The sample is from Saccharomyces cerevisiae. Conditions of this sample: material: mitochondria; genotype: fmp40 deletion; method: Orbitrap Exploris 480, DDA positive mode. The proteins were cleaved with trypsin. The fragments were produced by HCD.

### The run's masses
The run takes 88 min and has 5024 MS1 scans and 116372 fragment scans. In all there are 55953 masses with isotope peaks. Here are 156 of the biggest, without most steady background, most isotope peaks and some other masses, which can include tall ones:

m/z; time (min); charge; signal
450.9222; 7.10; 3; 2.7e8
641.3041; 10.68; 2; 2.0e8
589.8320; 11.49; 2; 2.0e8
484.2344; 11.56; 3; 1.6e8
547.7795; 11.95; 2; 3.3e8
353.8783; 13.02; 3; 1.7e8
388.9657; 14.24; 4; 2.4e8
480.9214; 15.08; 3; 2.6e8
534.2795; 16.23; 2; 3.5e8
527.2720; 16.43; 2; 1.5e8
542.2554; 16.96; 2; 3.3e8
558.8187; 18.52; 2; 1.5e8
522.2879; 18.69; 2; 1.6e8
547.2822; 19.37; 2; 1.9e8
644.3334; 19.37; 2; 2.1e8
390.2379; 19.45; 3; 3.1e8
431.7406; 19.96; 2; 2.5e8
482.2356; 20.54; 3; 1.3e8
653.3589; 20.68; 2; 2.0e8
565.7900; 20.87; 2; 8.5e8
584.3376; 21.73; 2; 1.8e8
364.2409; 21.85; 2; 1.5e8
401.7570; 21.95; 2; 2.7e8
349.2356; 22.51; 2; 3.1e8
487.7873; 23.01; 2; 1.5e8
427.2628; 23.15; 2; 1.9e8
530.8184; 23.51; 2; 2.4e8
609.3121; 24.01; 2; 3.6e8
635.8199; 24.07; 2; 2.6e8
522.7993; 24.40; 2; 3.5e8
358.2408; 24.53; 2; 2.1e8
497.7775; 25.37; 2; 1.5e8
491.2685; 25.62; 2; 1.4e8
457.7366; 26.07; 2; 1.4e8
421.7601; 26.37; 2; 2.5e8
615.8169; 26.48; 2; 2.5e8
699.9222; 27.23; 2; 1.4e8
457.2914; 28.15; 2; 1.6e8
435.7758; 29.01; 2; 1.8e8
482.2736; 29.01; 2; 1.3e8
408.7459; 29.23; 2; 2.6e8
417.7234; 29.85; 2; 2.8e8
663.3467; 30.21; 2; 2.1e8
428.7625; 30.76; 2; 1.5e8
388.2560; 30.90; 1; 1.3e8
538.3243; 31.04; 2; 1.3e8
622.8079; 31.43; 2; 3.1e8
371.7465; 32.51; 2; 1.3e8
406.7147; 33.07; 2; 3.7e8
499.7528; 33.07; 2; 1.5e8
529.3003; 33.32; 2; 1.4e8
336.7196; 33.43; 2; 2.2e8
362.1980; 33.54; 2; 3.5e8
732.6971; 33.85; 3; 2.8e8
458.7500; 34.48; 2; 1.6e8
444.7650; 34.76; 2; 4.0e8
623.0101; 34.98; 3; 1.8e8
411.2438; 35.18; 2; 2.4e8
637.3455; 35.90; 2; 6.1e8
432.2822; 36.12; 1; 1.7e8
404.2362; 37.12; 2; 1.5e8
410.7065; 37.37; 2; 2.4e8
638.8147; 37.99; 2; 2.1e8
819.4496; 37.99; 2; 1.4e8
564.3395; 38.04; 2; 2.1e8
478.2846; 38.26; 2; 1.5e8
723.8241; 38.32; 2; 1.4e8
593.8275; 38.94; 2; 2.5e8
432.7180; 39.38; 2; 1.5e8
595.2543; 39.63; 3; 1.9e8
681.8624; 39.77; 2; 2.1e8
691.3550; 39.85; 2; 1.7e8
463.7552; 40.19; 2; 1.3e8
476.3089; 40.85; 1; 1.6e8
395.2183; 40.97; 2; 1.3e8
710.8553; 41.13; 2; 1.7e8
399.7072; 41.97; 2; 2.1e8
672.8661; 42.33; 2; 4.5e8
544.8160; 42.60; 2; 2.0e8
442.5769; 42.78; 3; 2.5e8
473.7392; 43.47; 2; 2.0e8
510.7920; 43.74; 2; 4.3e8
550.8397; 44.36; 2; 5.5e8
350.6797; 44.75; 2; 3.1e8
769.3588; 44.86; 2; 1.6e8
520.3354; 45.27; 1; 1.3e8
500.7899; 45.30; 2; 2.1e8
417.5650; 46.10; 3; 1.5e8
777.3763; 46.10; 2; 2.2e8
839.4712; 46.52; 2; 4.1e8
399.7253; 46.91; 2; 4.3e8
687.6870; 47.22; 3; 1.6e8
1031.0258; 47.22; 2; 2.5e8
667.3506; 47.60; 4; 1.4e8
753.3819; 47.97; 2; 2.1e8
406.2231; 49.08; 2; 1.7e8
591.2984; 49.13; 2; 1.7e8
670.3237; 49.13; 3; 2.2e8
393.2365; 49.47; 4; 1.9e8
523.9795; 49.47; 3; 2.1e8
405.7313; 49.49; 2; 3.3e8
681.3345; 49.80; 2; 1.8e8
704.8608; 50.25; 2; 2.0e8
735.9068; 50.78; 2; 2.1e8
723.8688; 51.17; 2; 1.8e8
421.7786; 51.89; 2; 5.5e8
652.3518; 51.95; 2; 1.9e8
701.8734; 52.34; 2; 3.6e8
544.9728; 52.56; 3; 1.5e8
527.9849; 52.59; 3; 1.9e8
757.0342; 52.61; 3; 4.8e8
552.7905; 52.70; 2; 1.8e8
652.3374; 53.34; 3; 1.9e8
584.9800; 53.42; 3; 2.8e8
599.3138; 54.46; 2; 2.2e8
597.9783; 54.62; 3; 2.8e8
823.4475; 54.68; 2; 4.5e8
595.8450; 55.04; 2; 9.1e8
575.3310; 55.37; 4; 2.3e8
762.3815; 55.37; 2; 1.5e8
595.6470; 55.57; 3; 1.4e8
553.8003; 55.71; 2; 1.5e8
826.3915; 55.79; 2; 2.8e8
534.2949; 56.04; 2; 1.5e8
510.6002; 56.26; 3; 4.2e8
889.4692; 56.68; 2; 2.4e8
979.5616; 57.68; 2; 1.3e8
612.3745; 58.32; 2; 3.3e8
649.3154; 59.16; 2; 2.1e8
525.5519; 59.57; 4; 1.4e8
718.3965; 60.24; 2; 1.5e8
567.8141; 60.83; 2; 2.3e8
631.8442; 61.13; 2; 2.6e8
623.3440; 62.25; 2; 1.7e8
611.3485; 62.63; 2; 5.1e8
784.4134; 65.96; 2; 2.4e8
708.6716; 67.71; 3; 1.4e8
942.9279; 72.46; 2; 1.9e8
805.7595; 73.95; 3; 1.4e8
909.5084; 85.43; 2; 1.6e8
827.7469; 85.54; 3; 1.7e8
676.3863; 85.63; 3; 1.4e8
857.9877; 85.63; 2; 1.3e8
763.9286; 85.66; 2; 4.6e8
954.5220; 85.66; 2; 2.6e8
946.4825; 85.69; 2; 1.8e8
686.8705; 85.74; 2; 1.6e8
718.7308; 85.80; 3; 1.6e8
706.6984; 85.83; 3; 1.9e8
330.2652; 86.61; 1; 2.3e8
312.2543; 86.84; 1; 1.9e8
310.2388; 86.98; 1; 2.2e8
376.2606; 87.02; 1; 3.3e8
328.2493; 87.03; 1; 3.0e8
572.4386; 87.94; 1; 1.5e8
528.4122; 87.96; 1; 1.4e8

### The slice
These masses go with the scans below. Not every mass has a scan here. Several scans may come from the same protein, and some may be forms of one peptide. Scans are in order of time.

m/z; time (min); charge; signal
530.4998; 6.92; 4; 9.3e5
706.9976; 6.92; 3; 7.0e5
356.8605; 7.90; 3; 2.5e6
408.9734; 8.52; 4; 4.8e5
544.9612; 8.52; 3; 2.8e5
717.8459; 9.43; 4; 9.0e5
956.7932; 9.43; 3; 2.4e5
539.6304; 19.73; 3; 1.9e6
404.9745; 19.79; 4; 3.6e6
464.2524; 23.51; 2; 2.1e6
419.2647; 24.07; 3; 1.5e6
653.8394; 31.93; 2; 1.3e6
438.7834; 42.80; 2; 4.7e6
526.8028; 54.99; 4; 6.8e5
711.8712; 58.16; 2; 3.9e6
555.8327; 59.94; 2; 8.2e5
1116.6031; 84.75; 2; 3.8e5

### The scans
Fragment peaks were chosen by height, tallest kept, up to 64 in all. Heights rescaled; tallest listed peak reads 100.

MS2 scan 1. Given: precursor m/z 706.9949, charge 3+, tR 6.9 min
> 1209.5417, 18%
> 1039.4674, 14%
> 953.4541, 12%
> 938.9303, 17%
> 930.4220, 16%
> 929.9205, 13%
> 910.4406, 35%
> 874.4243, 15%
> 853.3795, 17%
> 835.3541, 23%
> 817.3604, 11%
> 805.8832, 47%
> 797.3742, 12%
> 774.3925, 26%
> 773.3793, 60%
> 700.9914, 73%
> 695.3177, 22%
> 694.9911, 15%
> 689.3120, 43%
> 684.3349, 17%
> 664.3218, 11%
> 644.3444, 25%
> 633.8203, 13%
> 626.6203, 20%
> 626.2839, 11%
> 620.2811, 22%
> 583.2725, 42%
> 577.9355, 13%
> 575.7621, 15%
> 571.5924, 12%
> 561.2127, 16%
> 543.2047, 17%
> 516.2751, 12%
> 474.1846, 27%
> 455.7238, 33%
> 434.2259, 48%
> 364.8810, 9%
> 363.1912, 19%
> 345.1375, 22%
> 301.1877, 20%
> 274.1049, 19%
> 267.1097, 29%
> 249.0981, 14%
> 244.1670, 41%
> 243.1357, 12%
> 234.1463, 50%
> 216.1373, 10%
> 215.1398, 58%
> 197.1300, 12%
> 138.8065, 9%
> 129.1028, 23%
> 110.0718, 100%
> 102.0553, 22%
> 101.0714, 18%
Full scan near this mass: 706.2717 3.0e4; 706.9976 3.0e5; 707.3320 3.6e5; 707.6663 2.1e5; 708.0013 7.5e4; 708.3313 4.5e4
Ion assignments: {"imm(H)": 110.0718, "parent-H2O+++": 700.9914, "y(7)": 773.3793, "a(2)": 215.1398, "y(14)++": 805.8832, "y(15)+++": 583.2725, "y(2)": 244.1670, "y(8)": 910.4406, "y(8)++": 455.7238, "int(EH)": 267.1097, "y(6)": 644.3444, "y(1)-H2O": 129.1028, "b(7)-H2O": 835.3541, "a(1)": 102.0553, "y(3)": 301.1877, "y(16)+++ 13C": 626.6203, "imm(Q)": 101.0714, "b(10)": 1209.5417, "y(16)++": 938.9303, "b(7)": 853.3795, "y(12)++": 684.3349, "y(16)-NH3++": 930.4220, "y(10)-NH3++": 575.7621, "int(EH-H2O)": 249.0981, "y(9)": 1039.4674, "y(16)-H2O++": 929.9205, "y(14)-NH3++": 797.3742, "y(5)": 516.2751, "b(2)": 243.1357, "y(16)+++": 626.2839}
Peptide: ELEHENTVQEHEQNTGPK - 99%
Source protein: Translation initiation factor IF-2, mitochondrial (IFM1, P25038)

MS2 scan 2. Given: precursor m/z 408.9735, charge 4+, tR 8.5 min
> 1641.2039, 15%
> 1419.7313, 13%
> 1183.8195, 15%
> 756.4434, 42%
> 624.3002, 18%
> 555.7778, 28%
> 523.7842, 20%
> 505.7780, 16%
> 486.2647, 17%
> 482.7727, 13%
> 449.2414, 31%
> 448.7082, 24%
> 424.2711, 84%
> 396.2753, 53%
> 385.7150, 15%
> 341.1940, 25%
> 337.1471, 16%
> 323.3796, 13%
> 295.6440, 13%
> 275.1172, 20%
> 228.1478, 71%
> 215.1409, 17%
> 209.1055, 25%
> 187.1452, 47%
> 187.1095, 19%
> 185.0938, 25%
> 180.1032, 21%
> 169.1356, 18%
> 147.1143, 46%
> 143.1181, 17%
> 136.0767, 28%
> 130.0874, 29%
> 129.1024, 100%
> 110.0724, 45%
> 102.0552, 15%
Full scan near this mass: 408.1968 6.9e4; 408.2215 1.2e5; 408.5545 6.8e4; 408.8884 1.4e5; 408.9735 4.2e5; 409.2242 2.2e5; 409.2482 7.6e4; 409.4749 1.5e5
Ion assignments: {"y(1)-H2O": 129.1024, "b(4)": 424.2711, "b(2)": 228.1478, "a(4)": 396.2753, "y(1)": 147.1143, "imm(H)": 110.0724, "y(1)-NH3": 130.0874, "y(10)++": 555.7778, "y(3)": 341.1940, "y(8)++": 448.7082, "y(2)-NH3": 187.1095}
Peptide: RAPVVTIM[Oxidation]GHVDHGK - 90%
Source protein: Translation initiation factor IF-2, mitochondrial (IFM1, P25038)

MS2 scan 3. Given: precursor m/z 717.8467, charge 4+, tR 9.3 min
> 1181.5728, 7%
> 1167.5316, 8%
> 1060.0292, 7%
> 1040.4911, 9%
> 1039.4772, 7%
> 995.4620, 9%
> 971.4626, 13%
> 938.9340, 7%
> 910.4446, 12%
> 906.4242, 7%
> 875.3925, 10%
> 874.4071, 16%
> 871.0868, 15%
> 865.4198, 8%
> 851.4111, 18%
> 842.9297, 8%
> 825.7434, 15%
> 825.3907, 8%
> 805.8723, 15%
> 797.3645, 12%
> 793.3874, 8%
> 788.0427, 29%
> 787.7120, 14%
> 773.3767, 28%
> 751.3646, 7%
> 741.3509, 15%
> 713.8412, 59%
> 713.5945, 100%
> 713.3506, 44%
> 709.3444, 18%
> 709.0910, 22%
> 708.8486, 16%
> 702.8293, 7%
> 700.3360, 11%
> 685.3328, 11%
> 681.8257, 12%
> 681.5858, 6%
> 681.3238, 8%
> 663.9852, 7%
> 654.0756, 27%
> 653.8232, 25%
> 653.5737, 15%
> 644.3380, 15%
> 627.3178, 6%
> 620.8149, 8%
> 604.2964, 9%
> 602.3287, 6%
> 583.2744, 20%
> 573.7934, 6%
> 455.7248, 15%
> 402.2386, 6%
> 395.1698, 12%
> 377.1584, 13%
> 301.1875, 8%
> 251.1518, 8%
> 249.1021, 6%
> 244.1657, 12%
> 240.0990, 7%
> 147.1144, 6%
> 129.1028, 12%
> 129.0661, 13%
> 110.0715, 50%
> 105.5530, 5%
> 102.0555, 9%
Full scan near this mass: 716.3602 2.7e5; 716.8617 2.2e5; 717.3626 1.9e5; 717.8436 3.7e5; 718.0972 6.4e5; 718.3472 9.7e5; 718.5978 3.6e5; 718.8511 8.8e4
Relative to scan 1, the neutral mass is about 749.39 Da heavier. The peaks in common include that scan's y(6), y(7), y(8), y(8)++, y(9), y(14)++, y(15)+++ and y(16)++.
Ion assignments: {"parent-NH3++++": 713.5945, "parent-NH3++++ 13C": 713.8412, "imm(H)": 110.0715, "parent-H2O++++": 713.3506, "y(20)+++ 13C": 788.0427, "y(7)": 773.3767, "y(22)++++ 13C2": 654.0756, "y(22)++++ 13C": 653.8232, "y(15)+++": 583.2744, "b(14)++": 851.4111, "y(15)++": 874.4071, "y(14)++": 805.8723, "y(8)++": 455.7248, "y(6)": 644.3380, "y(22)+++": 871.0868, "y(22)++++": 653.5737, "y(13)++": 741.3509, "y(20)+++": 787.7120, "b(3)-H2O": 377.1584, "b(16)-NH3++": 971.4626, "b(3)": 395.1698, "y(14)-NH3++": 797.3645, "y(8)": 910.4446, "y(2)": 244.1657, "y(1)-H2O": 129.1028, "b(11)-H2O++": 685.3328, "a(1)": 102.0555, "y(17)++": 995.4620, "b(10)-H2O++": 620.8149, "int(HL)": 251.1518, "y(10)": 1167.5316, "y(21)+++": 825.3907, "y(3)": 301.1875, "y(16)++": 938.9340, "b(2)-H2O": 240.0990, "b(12)++": 751.3646, "y(9)": 1039.4772, "y(17)+++": 663.9852, "b(15)-H2O++": 906.4242, "y(4)": 402.2386, "y(6)-NH3": 627.3178, "y(1)": 147.1144}
Peptide: EQHLNKELEHENTVQEHEQNTGPK - 99%
Source protein: Translation initiation factor IF-2, mitochondrial (IFM1, P25038)

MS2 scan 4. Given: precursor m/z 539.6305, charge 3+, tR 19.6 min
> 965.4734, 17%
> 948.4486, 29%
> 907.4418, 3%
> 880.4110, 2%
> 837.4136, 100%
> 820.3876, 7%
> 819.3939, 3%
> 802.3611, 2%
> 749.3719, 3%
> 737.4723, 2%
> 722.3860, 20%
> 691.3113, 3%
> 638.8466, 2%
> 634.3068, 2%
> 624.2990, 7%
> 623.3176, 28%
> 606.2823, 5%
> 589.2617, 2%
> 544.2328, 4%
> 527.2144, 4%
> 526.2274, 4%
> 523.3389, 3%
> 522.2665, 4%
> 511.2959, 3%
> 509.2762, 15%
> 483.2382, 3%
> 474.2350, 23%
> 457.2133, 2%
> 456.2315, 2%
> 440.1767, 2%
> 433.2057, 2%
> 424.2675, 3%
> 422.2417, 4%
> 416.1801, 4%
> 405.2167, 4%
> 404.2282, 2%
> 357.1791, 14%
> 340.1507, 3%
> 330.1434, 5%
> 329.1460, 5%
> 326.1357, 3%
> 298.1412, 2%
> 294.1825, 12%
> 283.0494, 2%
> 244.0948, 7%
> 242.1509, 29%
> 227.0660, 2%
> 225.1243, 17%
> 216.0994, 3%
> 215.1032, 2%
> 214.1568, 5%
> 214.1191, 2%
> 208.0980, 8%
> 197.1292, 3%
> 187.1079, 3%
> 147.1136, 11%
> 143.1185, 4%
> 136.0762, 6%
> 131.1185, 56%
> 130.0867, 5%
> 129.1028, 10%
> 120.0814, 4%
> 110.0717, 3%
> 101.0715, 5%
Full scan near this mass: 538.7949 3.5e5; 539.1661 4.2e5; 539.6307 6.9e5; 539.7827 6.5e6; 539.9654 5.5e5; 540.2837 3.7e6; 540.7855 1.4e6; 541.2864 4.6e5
Ion assignments: {"y(14)-NH3++": 722.3860, "y(1)": 147.1136, "y(1)-H2O": 129.1028, "y(1)-NH3": 130.0867, "imm(H)": 110.0717, "y(7)": 749.3719, "b(4)": 424.2675, "y(2)-NH3": 187.1079, "b(5)": 523.3389, "b(7)": 737.4723, "b(12)++": 638.8466, "y(8)": 880.4110}
Peptide: RAPVVTIMGHVDHGK - 90%
Source protein: Translation initiation factor IF-2, mitochondrial (IFM1, P25038)
Likely interfering peptide: LQDVNSQFK (2+, m/z 539.78): b(2) 242.1509, y(2) 294.1825, b(3) 357.1791, y(3) 422.2417, y(4) 509.2762, y(5) 623.3176, y(7) 837.4136, y(8) 965.4734

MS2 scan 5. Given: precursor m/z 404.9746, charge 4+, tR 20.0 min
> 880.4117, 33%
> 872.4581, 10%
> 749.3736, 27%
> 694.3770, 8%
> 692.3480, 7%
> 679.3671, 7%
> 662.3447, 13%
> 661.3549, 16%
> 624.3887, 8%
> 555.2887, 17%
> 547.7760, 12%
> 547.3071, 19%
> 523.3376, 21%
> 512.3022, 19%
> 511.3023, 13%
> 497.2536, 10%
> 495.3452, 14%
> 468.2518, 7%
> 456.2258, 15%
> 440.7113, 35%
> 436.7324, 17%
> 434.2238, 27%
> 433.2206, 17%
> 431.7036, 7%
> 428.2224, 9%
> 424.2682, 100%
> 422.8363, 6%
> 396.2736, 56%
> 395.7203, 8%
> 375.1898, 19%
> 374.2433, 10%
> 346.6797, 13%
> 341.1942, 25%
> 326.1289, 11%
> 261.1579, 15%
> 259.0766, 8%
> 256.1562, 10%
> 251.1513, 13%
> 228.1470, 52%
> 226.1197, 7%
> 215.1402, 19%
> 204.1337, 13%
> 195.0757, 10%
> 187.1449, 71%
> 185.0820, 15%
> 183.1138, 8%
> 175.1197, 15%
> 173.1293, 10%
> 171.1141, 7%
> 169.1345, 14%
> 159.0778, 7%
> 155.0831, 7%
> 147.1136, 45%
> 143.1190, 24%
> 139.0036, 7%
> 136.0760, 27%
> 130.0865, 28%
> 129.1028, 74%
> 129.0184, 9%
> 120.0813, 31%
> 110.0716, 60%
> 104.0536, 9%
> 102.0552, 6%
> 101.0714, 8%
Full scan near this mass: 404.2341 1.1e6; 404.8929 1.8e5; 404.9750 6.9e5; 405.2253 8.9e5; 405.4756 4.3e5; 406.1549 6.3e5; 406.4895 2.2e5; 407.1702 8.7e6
Same neutral mass as scan 4, at another charge and at about the same time. Shared peaks include scan 4's b(4), b(5), y(1), y(7) and y(8).
Ion assignments: {"b(4)": 424.2682, "y(1)-H2O": 129.1028, "int(TI-CO)": 187.1449, "imm(H)": 110.0716, "a(4)": 396.2736, "b(2)": 228.1470, "y(1)": 147.1136, "y(8)++": 440.7113, "y(8)": 880.4117, "y(1)-NH3": 130.0865, "y(7)": 749.3736, "y(3)": 341.1942, "b(5)": 523.3376, "int(TI)": 215.1402, "y(7)++": 375.1898, "y(5)": 555.2887, "y(4)": 456.2258, "a(5)": 495.3452, "y(2)": 204.1337, "y(6)++": 346.6797, "y(10)++": 547.7760, "int(MGH)": 326.1289, "y(9)++": 497.2536, "imm(M)": 104.0536, "b(6)": 624.3887, "y(6)": 692.3480, "y(8)-H2O++": 431.7036}
Peptide: RAPVVTIMGHVDHGK - 99%
Source protein: Translation initiation factor IF-2, mitochondrial (IFM1, P25038)

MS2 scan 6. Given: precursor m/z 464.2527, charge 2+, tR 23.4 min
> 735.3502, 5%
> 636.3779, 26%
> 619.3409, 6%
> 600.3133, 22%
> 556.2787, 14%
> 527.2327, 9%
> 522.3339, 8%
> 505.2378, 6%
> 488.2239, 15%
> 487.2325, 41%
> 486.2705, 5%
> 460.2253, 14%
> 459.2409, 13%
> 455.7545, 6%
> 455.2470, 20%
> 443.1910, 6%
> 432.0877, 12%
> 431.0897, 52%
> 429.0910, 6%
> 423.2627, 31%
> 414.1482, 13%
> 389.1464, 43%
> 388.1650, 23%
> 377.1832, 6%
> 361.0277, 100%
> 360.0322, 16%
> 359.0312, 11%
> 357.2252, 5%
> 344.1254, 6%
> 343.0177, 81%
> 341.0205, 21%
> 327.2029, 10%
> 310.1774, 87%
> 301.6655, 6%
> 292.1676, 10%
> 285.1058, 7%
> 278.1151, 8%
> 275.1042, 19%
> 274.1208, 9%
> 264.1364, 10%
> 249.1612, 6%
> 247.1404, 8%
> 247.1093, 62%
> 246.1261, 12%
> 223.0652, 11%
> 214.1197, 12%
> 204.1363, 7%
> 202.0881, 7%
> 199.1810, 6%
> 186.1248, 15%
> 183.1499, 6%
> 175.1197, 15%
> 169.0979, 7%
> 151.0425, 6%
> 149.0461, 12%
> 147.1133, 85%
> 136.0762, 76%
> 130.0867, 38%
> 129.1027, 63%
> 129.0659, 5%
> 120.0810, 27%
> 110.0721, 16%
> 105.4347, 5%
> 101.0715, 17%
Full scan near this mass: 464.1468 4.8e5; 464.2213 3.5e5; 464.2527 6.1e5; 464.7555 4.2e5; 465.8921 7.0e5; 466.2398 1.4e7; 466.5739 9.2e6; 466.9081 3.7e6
Ion assignments: {"y(2)": 310.1774, "y(1)": 147.1133, "imm(Y)": 136.0762, "y(1)-H2O": 129.1027, "b(3)-NH3": 389.1464, "b(4)-H2O": 487.2325, "y(1)-NH3": 130.0867, "y(3)": 423.2627, "y(5)": 636.3779, "b(3)-H2O": 388.1650, "b(5)-H2O": 600.3133, "parent-H2O++": 455.2470, "b(2)-NH3": 275.1042, "a(1)": 101.0715, "int(NV-CO)": 186.1248, "int(NV)": 214.1197, "int(NVI)": 327.2029, "a(2)": 264.1364, "y(2)-H2O": 292.1676, "b(2)-H2O": 274.1208, "int(YN)": 278.1151, "y(4)": 522.3339, "int(YNV)": 377.1832, "y(5)-NH3": 619.3409, "b(4)": 505.2378}
Peptide: QYNVIYK - 99%
Source protein: Translation initiation factor IF-2, mitochondrial (IFM1, P25038)

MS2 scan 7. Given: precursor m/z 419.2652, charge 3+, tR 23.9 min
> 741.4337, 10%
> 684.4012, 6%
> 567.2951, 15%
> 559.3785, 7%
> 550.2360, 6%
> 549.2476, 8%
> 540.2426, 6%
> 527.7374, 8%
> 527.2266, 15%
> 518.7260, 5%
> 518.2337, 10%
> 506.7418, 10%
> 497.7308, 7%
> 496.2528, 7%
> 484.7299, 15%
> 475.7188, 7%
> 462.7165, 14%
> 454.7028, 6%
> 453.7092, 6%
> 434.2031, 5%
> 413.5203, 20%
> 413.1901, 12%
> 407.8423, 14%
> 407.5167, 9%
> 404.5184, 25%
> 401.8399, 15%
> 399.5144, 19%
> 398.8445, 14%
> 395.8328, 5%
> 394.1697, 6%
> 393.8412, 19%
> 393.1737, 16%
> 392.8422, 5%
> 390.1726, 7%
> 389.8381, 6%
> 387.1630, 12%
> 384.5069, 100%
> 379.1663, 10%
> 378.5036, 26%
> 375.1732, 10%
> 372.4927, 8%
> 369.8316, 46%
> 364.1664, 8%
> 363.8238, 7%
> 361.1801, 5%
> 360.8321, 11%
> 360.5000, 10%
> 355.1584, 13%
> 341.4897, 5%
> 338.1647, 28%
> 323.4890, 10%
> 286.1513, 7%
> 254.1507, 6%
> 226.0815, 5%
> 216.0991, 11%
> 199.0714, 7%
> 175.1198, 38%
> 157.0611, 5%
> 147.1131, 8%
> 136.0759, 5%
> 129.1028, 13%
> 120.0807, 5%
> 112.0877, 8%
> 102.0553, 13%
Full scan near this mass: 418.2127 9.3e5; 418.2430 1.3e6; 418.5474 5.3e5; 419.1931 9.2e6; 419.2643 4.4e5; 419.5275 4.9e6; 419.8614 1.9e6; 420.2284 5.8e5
Ion assignments: {"y(1)-H2O": 129.1028, "y(1)": 147.1131, "y(5)": 559.3785, "b(2)-H2O++": 120.0807}
Peptide: KQVGNVATVLVK - 60%
Source protein: Translation initiation factor IF-2, mitochondrial (IFM1, P25038), if the peptide is right

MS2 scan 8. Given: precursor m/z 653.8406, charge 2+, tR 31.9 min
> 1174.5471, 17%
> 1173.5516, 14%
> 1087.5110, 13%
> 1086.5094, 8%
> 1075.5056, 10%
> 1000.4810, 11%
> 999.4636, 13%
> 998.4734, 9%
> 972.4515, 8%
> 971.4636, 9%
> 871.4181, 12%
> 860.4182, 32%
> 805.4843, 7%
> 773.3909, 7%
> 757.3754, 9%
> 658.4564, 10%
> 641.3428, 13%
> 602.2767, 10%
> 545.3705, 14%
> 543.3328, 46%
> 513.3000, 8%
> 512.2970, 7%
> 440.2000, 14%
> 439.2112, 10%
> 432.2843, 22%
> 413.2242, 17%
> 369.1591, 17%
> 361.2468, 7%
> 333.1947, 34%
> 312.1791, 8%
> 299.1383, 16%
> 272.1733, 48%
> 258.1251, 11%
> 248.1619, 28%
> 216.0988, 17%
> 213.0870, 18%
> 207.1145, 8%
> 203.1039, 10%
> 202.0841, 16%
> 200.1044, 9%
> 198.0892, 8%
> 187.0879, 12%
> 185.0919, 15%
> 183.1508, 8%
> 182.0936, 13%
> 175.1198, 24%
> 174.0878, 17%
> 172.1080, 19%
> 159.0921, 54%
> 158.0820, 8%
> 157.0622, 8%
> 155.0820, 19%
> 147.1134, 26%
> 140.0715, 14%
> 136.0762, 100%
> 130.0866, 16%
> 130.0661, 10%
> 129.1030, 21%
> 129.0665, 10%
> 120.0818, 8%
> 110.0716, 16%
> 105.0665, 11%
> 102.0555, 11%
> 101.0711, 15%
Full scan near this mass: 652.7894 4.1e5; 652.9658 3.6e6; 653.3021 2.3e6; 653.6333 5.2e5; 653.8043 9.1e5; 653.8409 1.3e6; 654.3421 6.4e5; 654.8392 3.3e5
Ion assignments: {"y(2)": 248.1619, "y(1)": 147.1134, "y(4)": 432.2843, "y(1)-H2O": 129.1030, "a(2)": 174.0878, "b(2)": 202.0841, "y(1)-NH3": 130.0866, "y(5)": 545.3705, "imm(E)": 102.0555, "y(6)": 658.4564, "y(3)": 361.2468, "y(7)": 805.4843}
Peptide: NSGNEM[Oxidation]IIAITK - 99%
Source protein: Translation initiation factor IF-2, mitochondrial (IFM1, P25038)
Likely interfering peptide: ETSQSDDPIWK (2+, m/z 653.30): y(2) 333.1947, y(4) 543.3328, y(6) 773.3909, y(7) 860.4182, y(9) 1075.5056

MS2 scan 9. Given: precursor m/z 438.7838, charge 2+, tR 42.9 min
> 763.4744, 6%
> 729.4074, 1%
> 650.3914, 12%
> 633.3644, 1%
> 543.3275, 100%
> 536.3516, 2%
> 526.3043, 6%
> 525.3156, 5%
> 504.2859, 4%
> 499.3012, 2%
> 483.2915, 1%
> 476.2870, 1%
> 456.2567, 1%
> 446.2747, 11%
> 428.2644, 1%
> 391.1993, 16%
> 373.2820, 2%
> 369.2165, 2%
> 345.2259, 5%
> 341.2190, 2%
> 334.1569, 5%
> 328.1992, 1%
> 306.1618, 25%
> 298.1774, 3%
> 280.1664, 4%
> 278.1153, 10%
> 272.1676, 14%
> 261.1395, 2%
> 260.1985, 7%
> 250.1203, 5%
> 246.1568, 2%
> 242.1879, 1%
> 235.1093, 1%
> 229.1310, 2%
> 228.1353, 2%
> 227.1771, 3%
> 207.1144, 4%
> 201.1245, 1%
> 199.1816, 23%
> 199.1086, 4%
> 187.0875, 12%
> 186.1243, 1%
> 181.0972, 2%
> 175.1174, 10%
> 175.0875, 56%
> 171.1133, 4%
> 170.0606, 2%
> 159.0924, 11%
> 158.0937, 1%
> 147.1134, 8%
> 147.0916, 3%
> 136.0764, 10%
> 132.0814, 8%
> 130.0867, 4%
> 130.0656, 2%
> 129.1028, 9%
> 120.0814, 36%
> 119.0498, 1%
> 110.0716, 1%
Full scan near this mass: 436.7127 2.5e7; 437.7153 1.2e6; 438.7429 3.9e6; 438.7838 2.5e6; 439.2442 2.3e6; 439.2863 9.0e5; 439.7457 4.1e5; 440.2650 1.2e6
Ion assignments: {"a(2)": 199.1816, "y(5)": 650.3914, "imm(Y)": 136.0764, "y(1)-H2O": 129.1028, "y(1)": 147.1134, "y(2)": 260.1985, "y(6)": 763.4744, "y(1)-NH3": 130.0867, "b(4)": 504.2859, "b(2)": 227.1771, "y(3)": 373.2820, "y(4)": 536.3516, "b(3)": 341.2190, "a(4)": 476.2870, "y(5)-NH3": 633.3644, "y(2)-H2O": 242.1879}
Peptide: LINYIIK - 99%
Source protein: Translation initiation factor IF-2, mitochondrial (IFM1, P25038)
Likely interfering peptide: FWPTVAR (2+, m/z 438.74): y(2) 246.1568, b(2) 334.1569, y(3) 345.2259, y(4) 446.2747, y(5) 543.3275, y(6) 729.4074

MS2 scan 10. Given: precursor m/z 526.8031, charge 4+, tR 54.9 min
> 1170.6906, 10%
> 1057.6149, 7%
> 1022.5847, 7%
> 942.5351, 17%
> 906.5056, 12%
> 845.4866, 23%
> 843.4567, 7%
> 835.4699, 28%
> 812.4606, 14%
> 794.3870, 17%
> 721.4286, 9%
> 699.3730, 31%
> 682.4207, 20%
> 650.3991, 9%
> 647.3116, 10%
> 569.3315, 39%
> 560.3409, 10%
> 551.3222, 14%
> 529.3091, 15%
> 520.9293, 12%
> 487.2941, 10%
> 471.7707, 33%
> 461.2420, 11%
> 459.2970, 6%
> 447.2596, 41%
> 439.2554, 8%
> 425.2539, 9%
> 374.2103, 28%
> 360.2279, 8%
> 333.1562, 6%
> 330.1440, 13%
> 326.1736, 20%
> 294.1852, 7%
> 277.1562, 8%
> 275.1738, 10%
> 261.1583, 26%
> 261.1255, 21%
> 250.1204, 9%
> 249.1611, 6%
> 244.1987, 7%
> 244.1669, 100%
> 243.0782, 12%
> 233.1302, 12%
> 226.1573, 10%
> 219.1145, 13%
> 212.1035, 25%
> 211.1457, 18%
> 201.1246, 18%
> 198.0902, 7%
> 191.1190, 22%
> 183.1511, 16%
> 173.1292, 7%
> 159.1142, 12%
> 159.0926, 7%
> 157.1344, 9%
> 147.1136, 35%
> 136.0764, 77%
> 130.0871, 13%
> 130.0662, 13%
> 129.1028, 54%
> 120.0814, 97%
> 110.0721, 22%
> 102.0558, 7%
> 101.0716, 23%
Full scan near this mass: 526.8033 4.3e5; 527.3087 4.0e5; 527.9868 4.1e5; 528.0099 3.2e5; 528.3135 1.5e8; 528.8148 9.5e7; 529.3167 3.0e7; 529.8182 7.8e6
Ion assignments: {"imm(F)": 120.0814, "imm(Y)": 136.0764, "y(1)-H2O": 129.1028, "y(4)": 447.2596, "y(1)": 147.1136, "y(2)": 261.1583, "b(9)++": 529.3091, "y(1)-NH3": 130.0871, "y(5)": 560.3409, "b(10)": 1170.6906, "b(7)+++": 275.1738, "y(3)": 360.2279, "b(9)": 1057.6149, "imm(E)": 102.0558}
Peptide: KELKPLNFSIPNYISVNK - 90%
Source protein: Translation initiation factor IF-2, mitochondrial (IFM1, P25038)

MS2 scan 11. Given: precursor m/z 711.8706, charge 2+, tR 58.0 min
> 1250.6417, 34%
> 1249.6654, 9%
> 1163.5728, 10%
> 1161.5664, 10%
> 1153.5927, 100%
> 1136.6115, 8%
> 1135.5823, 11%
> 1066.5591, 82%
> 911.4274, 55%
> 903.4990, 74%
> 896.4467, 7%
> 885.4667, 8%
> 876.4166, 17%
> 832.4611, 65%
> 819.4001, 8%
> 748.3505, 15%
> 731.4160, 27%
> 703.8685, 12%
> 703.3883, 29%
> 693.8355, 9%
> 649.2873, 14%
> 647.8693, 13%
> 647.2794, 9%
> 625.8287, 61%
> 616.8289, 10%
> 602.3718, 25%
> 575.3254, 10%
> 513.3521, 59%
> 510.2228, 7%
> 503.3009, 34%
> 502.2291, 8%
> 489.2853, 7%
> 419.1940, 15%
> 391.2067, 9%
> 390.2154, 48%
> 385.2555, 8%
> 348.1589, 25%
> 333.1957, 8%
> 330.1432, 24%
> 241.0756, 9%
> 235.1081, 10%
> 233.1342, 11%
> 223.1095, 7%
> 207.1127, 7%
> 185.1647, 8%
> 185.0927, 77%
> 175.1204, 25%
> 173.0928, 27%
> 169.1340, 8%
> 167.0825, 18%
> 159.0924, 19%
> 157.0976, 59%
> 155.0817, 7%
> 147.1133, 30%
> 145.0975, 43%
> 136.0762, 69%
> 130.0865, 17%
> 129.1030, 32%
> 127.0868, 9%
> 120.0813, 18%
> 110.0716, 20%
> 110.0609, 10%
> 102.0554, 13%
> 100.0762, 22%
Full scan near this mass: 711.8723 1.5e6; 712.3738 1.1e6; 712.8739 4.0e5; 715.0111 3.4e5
Ion assignments: {"y(10)": 1153.5927, "y(9)": 1066.5591, "int(PS)": 185.0927, "y(8)": 903.4990, "imm(Y)": 136.0762, "y(7)": 832.4611, "y(11)++": 625.8287, "int(PS-CO)": 157.0976, "y(3)": 390.2154, "a(2)": 145.0975, "y(4)": 503.3009, "y(11)": 1250.6417, "y(1)-H2O": 129.1030, "y(1)": 147.1133, "y(6)": 731.4160, "b(2)": 173.0928, "y(5)": 602.3718, "int(PSY)": 348.1589, "imm(W)": 159.0924, "int(PS-H2O)": 167.0825, "y(1)-NH3": 130.0865, "int(PSYA)": 419.1940, "int(PSYATE)": 649.2873, "imm(E)": 102.0554, "y(10)-H2O": 1135.5823, "int(YA)": 235.1081, "y(11)-H2O++": 616.8289, "y(2)": 333.1957, "b(5)-H2O": 502.2291, "int(YA-CO)": 207.1127, "b(2)-H2O": 155.0817}
Peptide: ATPSYATEVLGWK - 99%
Source protein: Translation initiation factor IF-2, mitochondrial (IFM1, P25038)

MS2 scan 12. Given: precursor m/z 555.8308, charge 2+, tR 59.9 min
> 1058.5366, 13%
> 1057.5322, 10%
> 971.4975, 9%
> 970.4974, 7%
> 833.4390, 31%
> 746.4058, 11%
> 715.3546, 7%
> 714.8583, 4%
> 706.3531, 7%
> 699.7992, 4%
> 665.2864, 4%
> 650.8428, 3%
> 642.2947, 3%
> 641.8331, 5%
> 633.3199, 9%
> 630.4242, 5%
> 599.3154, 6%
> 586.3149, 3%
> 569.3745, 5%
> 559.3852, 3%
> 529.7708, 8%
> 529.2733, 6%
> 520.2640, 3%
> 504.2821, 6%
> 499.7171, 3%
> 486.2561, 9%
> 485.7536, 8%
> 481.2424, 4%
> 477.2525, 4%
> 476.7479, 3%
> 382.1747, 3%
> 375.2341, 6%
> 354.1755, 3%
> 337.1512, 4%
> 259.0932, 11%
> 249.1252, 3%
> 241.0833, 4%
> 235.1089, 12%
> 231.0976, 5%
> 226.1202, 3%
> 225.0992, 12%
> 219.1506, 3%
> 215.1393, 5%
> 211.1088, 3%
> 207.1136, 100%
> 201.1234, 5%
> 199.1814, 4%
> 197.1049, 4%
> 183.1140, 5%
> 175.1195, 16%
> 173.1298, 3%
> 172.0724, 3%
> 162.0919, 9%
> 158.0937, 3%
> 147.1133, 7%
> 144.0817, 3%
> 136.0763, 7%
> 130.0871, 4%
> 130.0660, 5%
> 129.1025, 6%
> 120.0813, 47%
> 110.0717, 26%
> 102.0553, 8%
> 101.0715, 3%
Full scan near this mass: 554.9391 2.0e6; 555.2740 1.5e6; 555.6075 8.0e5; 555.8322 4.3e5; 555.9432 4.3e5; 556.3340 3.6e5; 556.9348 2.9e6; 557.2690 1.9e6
Ion assignments: {"y(1)": 147.1133, "y(1)-H2O": 129.1025, "y(6)": 630.4242, "a(2)": 183.1140, "b(5)": 481.2424, "y(1)-NH3": 130.0871, "y(5)": 559.3852, "b(4)": 382.1747, "b(2)": 211.1088, "imm(Q)": 101.0715}
Peptide: [Gln->pyro-Glu]-QVGNVATVLVK - 90%
Source protein: Translation initiation factor IF-2, mitochondrial (IFM1, P25038)
Likely interfering peptide: SFEEISHSLEESLR (3+, m/z 554.94): y(1) 175.1195, b(2) 235.1089, y(3) 375.2341, y(4) 504.2821, y(5) 633.3199, y(6) 746.4058, y(7) 833.4390, y(8) 970.4974, y(9) 1057.5322

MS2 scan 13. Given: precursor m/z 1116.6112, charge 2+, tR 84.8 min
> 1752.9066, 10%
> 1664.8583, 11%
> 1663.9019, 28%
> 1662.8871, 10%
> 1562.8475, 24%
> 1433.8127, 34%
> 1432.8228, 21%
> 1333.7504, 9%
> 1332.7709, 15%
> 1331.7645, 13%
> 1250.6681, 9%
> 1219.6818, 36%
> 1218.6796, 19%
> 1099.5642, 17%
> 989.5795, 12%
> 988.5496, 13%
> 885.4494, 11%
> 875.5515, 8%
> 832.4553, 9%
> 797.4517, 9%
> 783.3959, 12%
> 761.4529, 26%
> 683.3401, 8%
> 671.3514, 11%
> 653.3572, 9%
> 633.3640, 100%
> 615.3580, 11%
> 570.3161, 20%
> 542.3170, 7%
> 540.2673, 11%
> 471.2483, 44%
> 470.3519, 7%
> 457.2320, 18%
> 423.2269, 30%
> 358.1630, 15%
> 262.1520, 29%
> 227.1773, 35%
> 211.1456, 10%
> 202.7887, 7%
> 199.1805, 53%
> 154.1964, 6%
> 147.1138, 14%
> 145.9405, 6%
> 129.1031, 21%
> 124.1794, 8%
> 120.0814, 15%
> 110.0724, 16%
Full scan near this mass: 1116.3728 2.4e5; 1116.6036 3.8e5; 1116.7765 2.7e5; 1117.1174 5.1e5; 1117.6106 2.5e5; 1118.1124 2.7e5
Ion assignments: {"y(5)": 633.3640, "a(2)": 199.1805, "b(4)": 471.2483, "b(2)": 227.1773, "y(3)": 423.2269, "y(6)": 761.4529, "y(12)": 1432.8228, "y(1)-H2O": 129.1031, "b(5)": 570.3161, "y(10)": 1218.6796, "int(IEDV)": 457.2320, "imm(F)": 120.0814, "int(IED)": 358.1630, "y(11) 13C": 1332.7709, "y(1)": 147.1138, "y(11)": 1331.7645, "y(5)-H2O": 615.3580, "int(PI)": 211.1456, "y(14)": 1662.8871, "b(6)-H2O": 653.3572}
Peptide: LIEDVTETLTENLKPIFEK - 99%
Source protein: Translation initiation factor IF-2, mitochondrial (IFM1, P25038)

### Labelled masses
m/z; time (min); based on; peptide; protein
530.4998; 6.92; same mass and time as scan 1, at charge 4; ELEHENTVQEHEQNTGPK; IFM1
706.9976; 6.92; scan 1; ELEHENTVQEHEQNTGPK; IFM1
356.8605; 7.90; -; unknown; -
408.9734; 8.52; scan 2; RAPVVTIM[Oxidation]GHVDHGK; IFM1
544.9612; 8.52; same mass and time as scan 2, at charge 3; RAPVVTIM[Oxidation]GHVDHGK; IFM1
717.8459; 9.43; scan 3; EQHLNKELEHENTVQEHEQNTGPK; IFM1
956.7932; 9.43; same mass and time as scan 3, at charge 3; EQHLNKELEHENTVQEHEQNTGPK; IFM1
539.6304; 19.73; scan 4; RAPVVTIMGHVDHGK; IFM1
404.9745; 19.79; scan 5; RAPVVTIMGHVDHGK; IFM1
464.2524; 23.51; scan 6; QYNVIYK; IFM1
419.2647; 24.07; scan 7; KQVGNVATVLVK (uncertain); IFM1, if the peptide is right
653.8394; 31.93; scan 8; NSGNEM[Oxidation]IIAITK; IFM1
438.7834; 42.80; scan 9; LINYIIK; IFM1
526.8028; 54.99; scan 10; KELKPLNFSIPNYISVNK; IFM1
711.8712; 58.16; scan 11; ATPSYATEVLGWK; IFM1
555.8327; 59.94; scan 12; [Gln->pyro-Glu]-QVGNVATVLVK; IFM1
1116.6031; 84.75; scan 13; LIEDVTETLTENLKPIFEK; IFM1

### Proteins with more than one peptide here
- Scans 1, 2, 3, 4, 5, 6, 8, 9, 10, 11, 12 and 13: 10 peptides of Translation initiation factor IF-2, mitochondrial (IFM1, P25038). These scans cover residues 53-70, 144-158, 244-255, 341-351, 384-396, 446-476 and 548-573 of its 676 residues. Scan 7 may belong here too.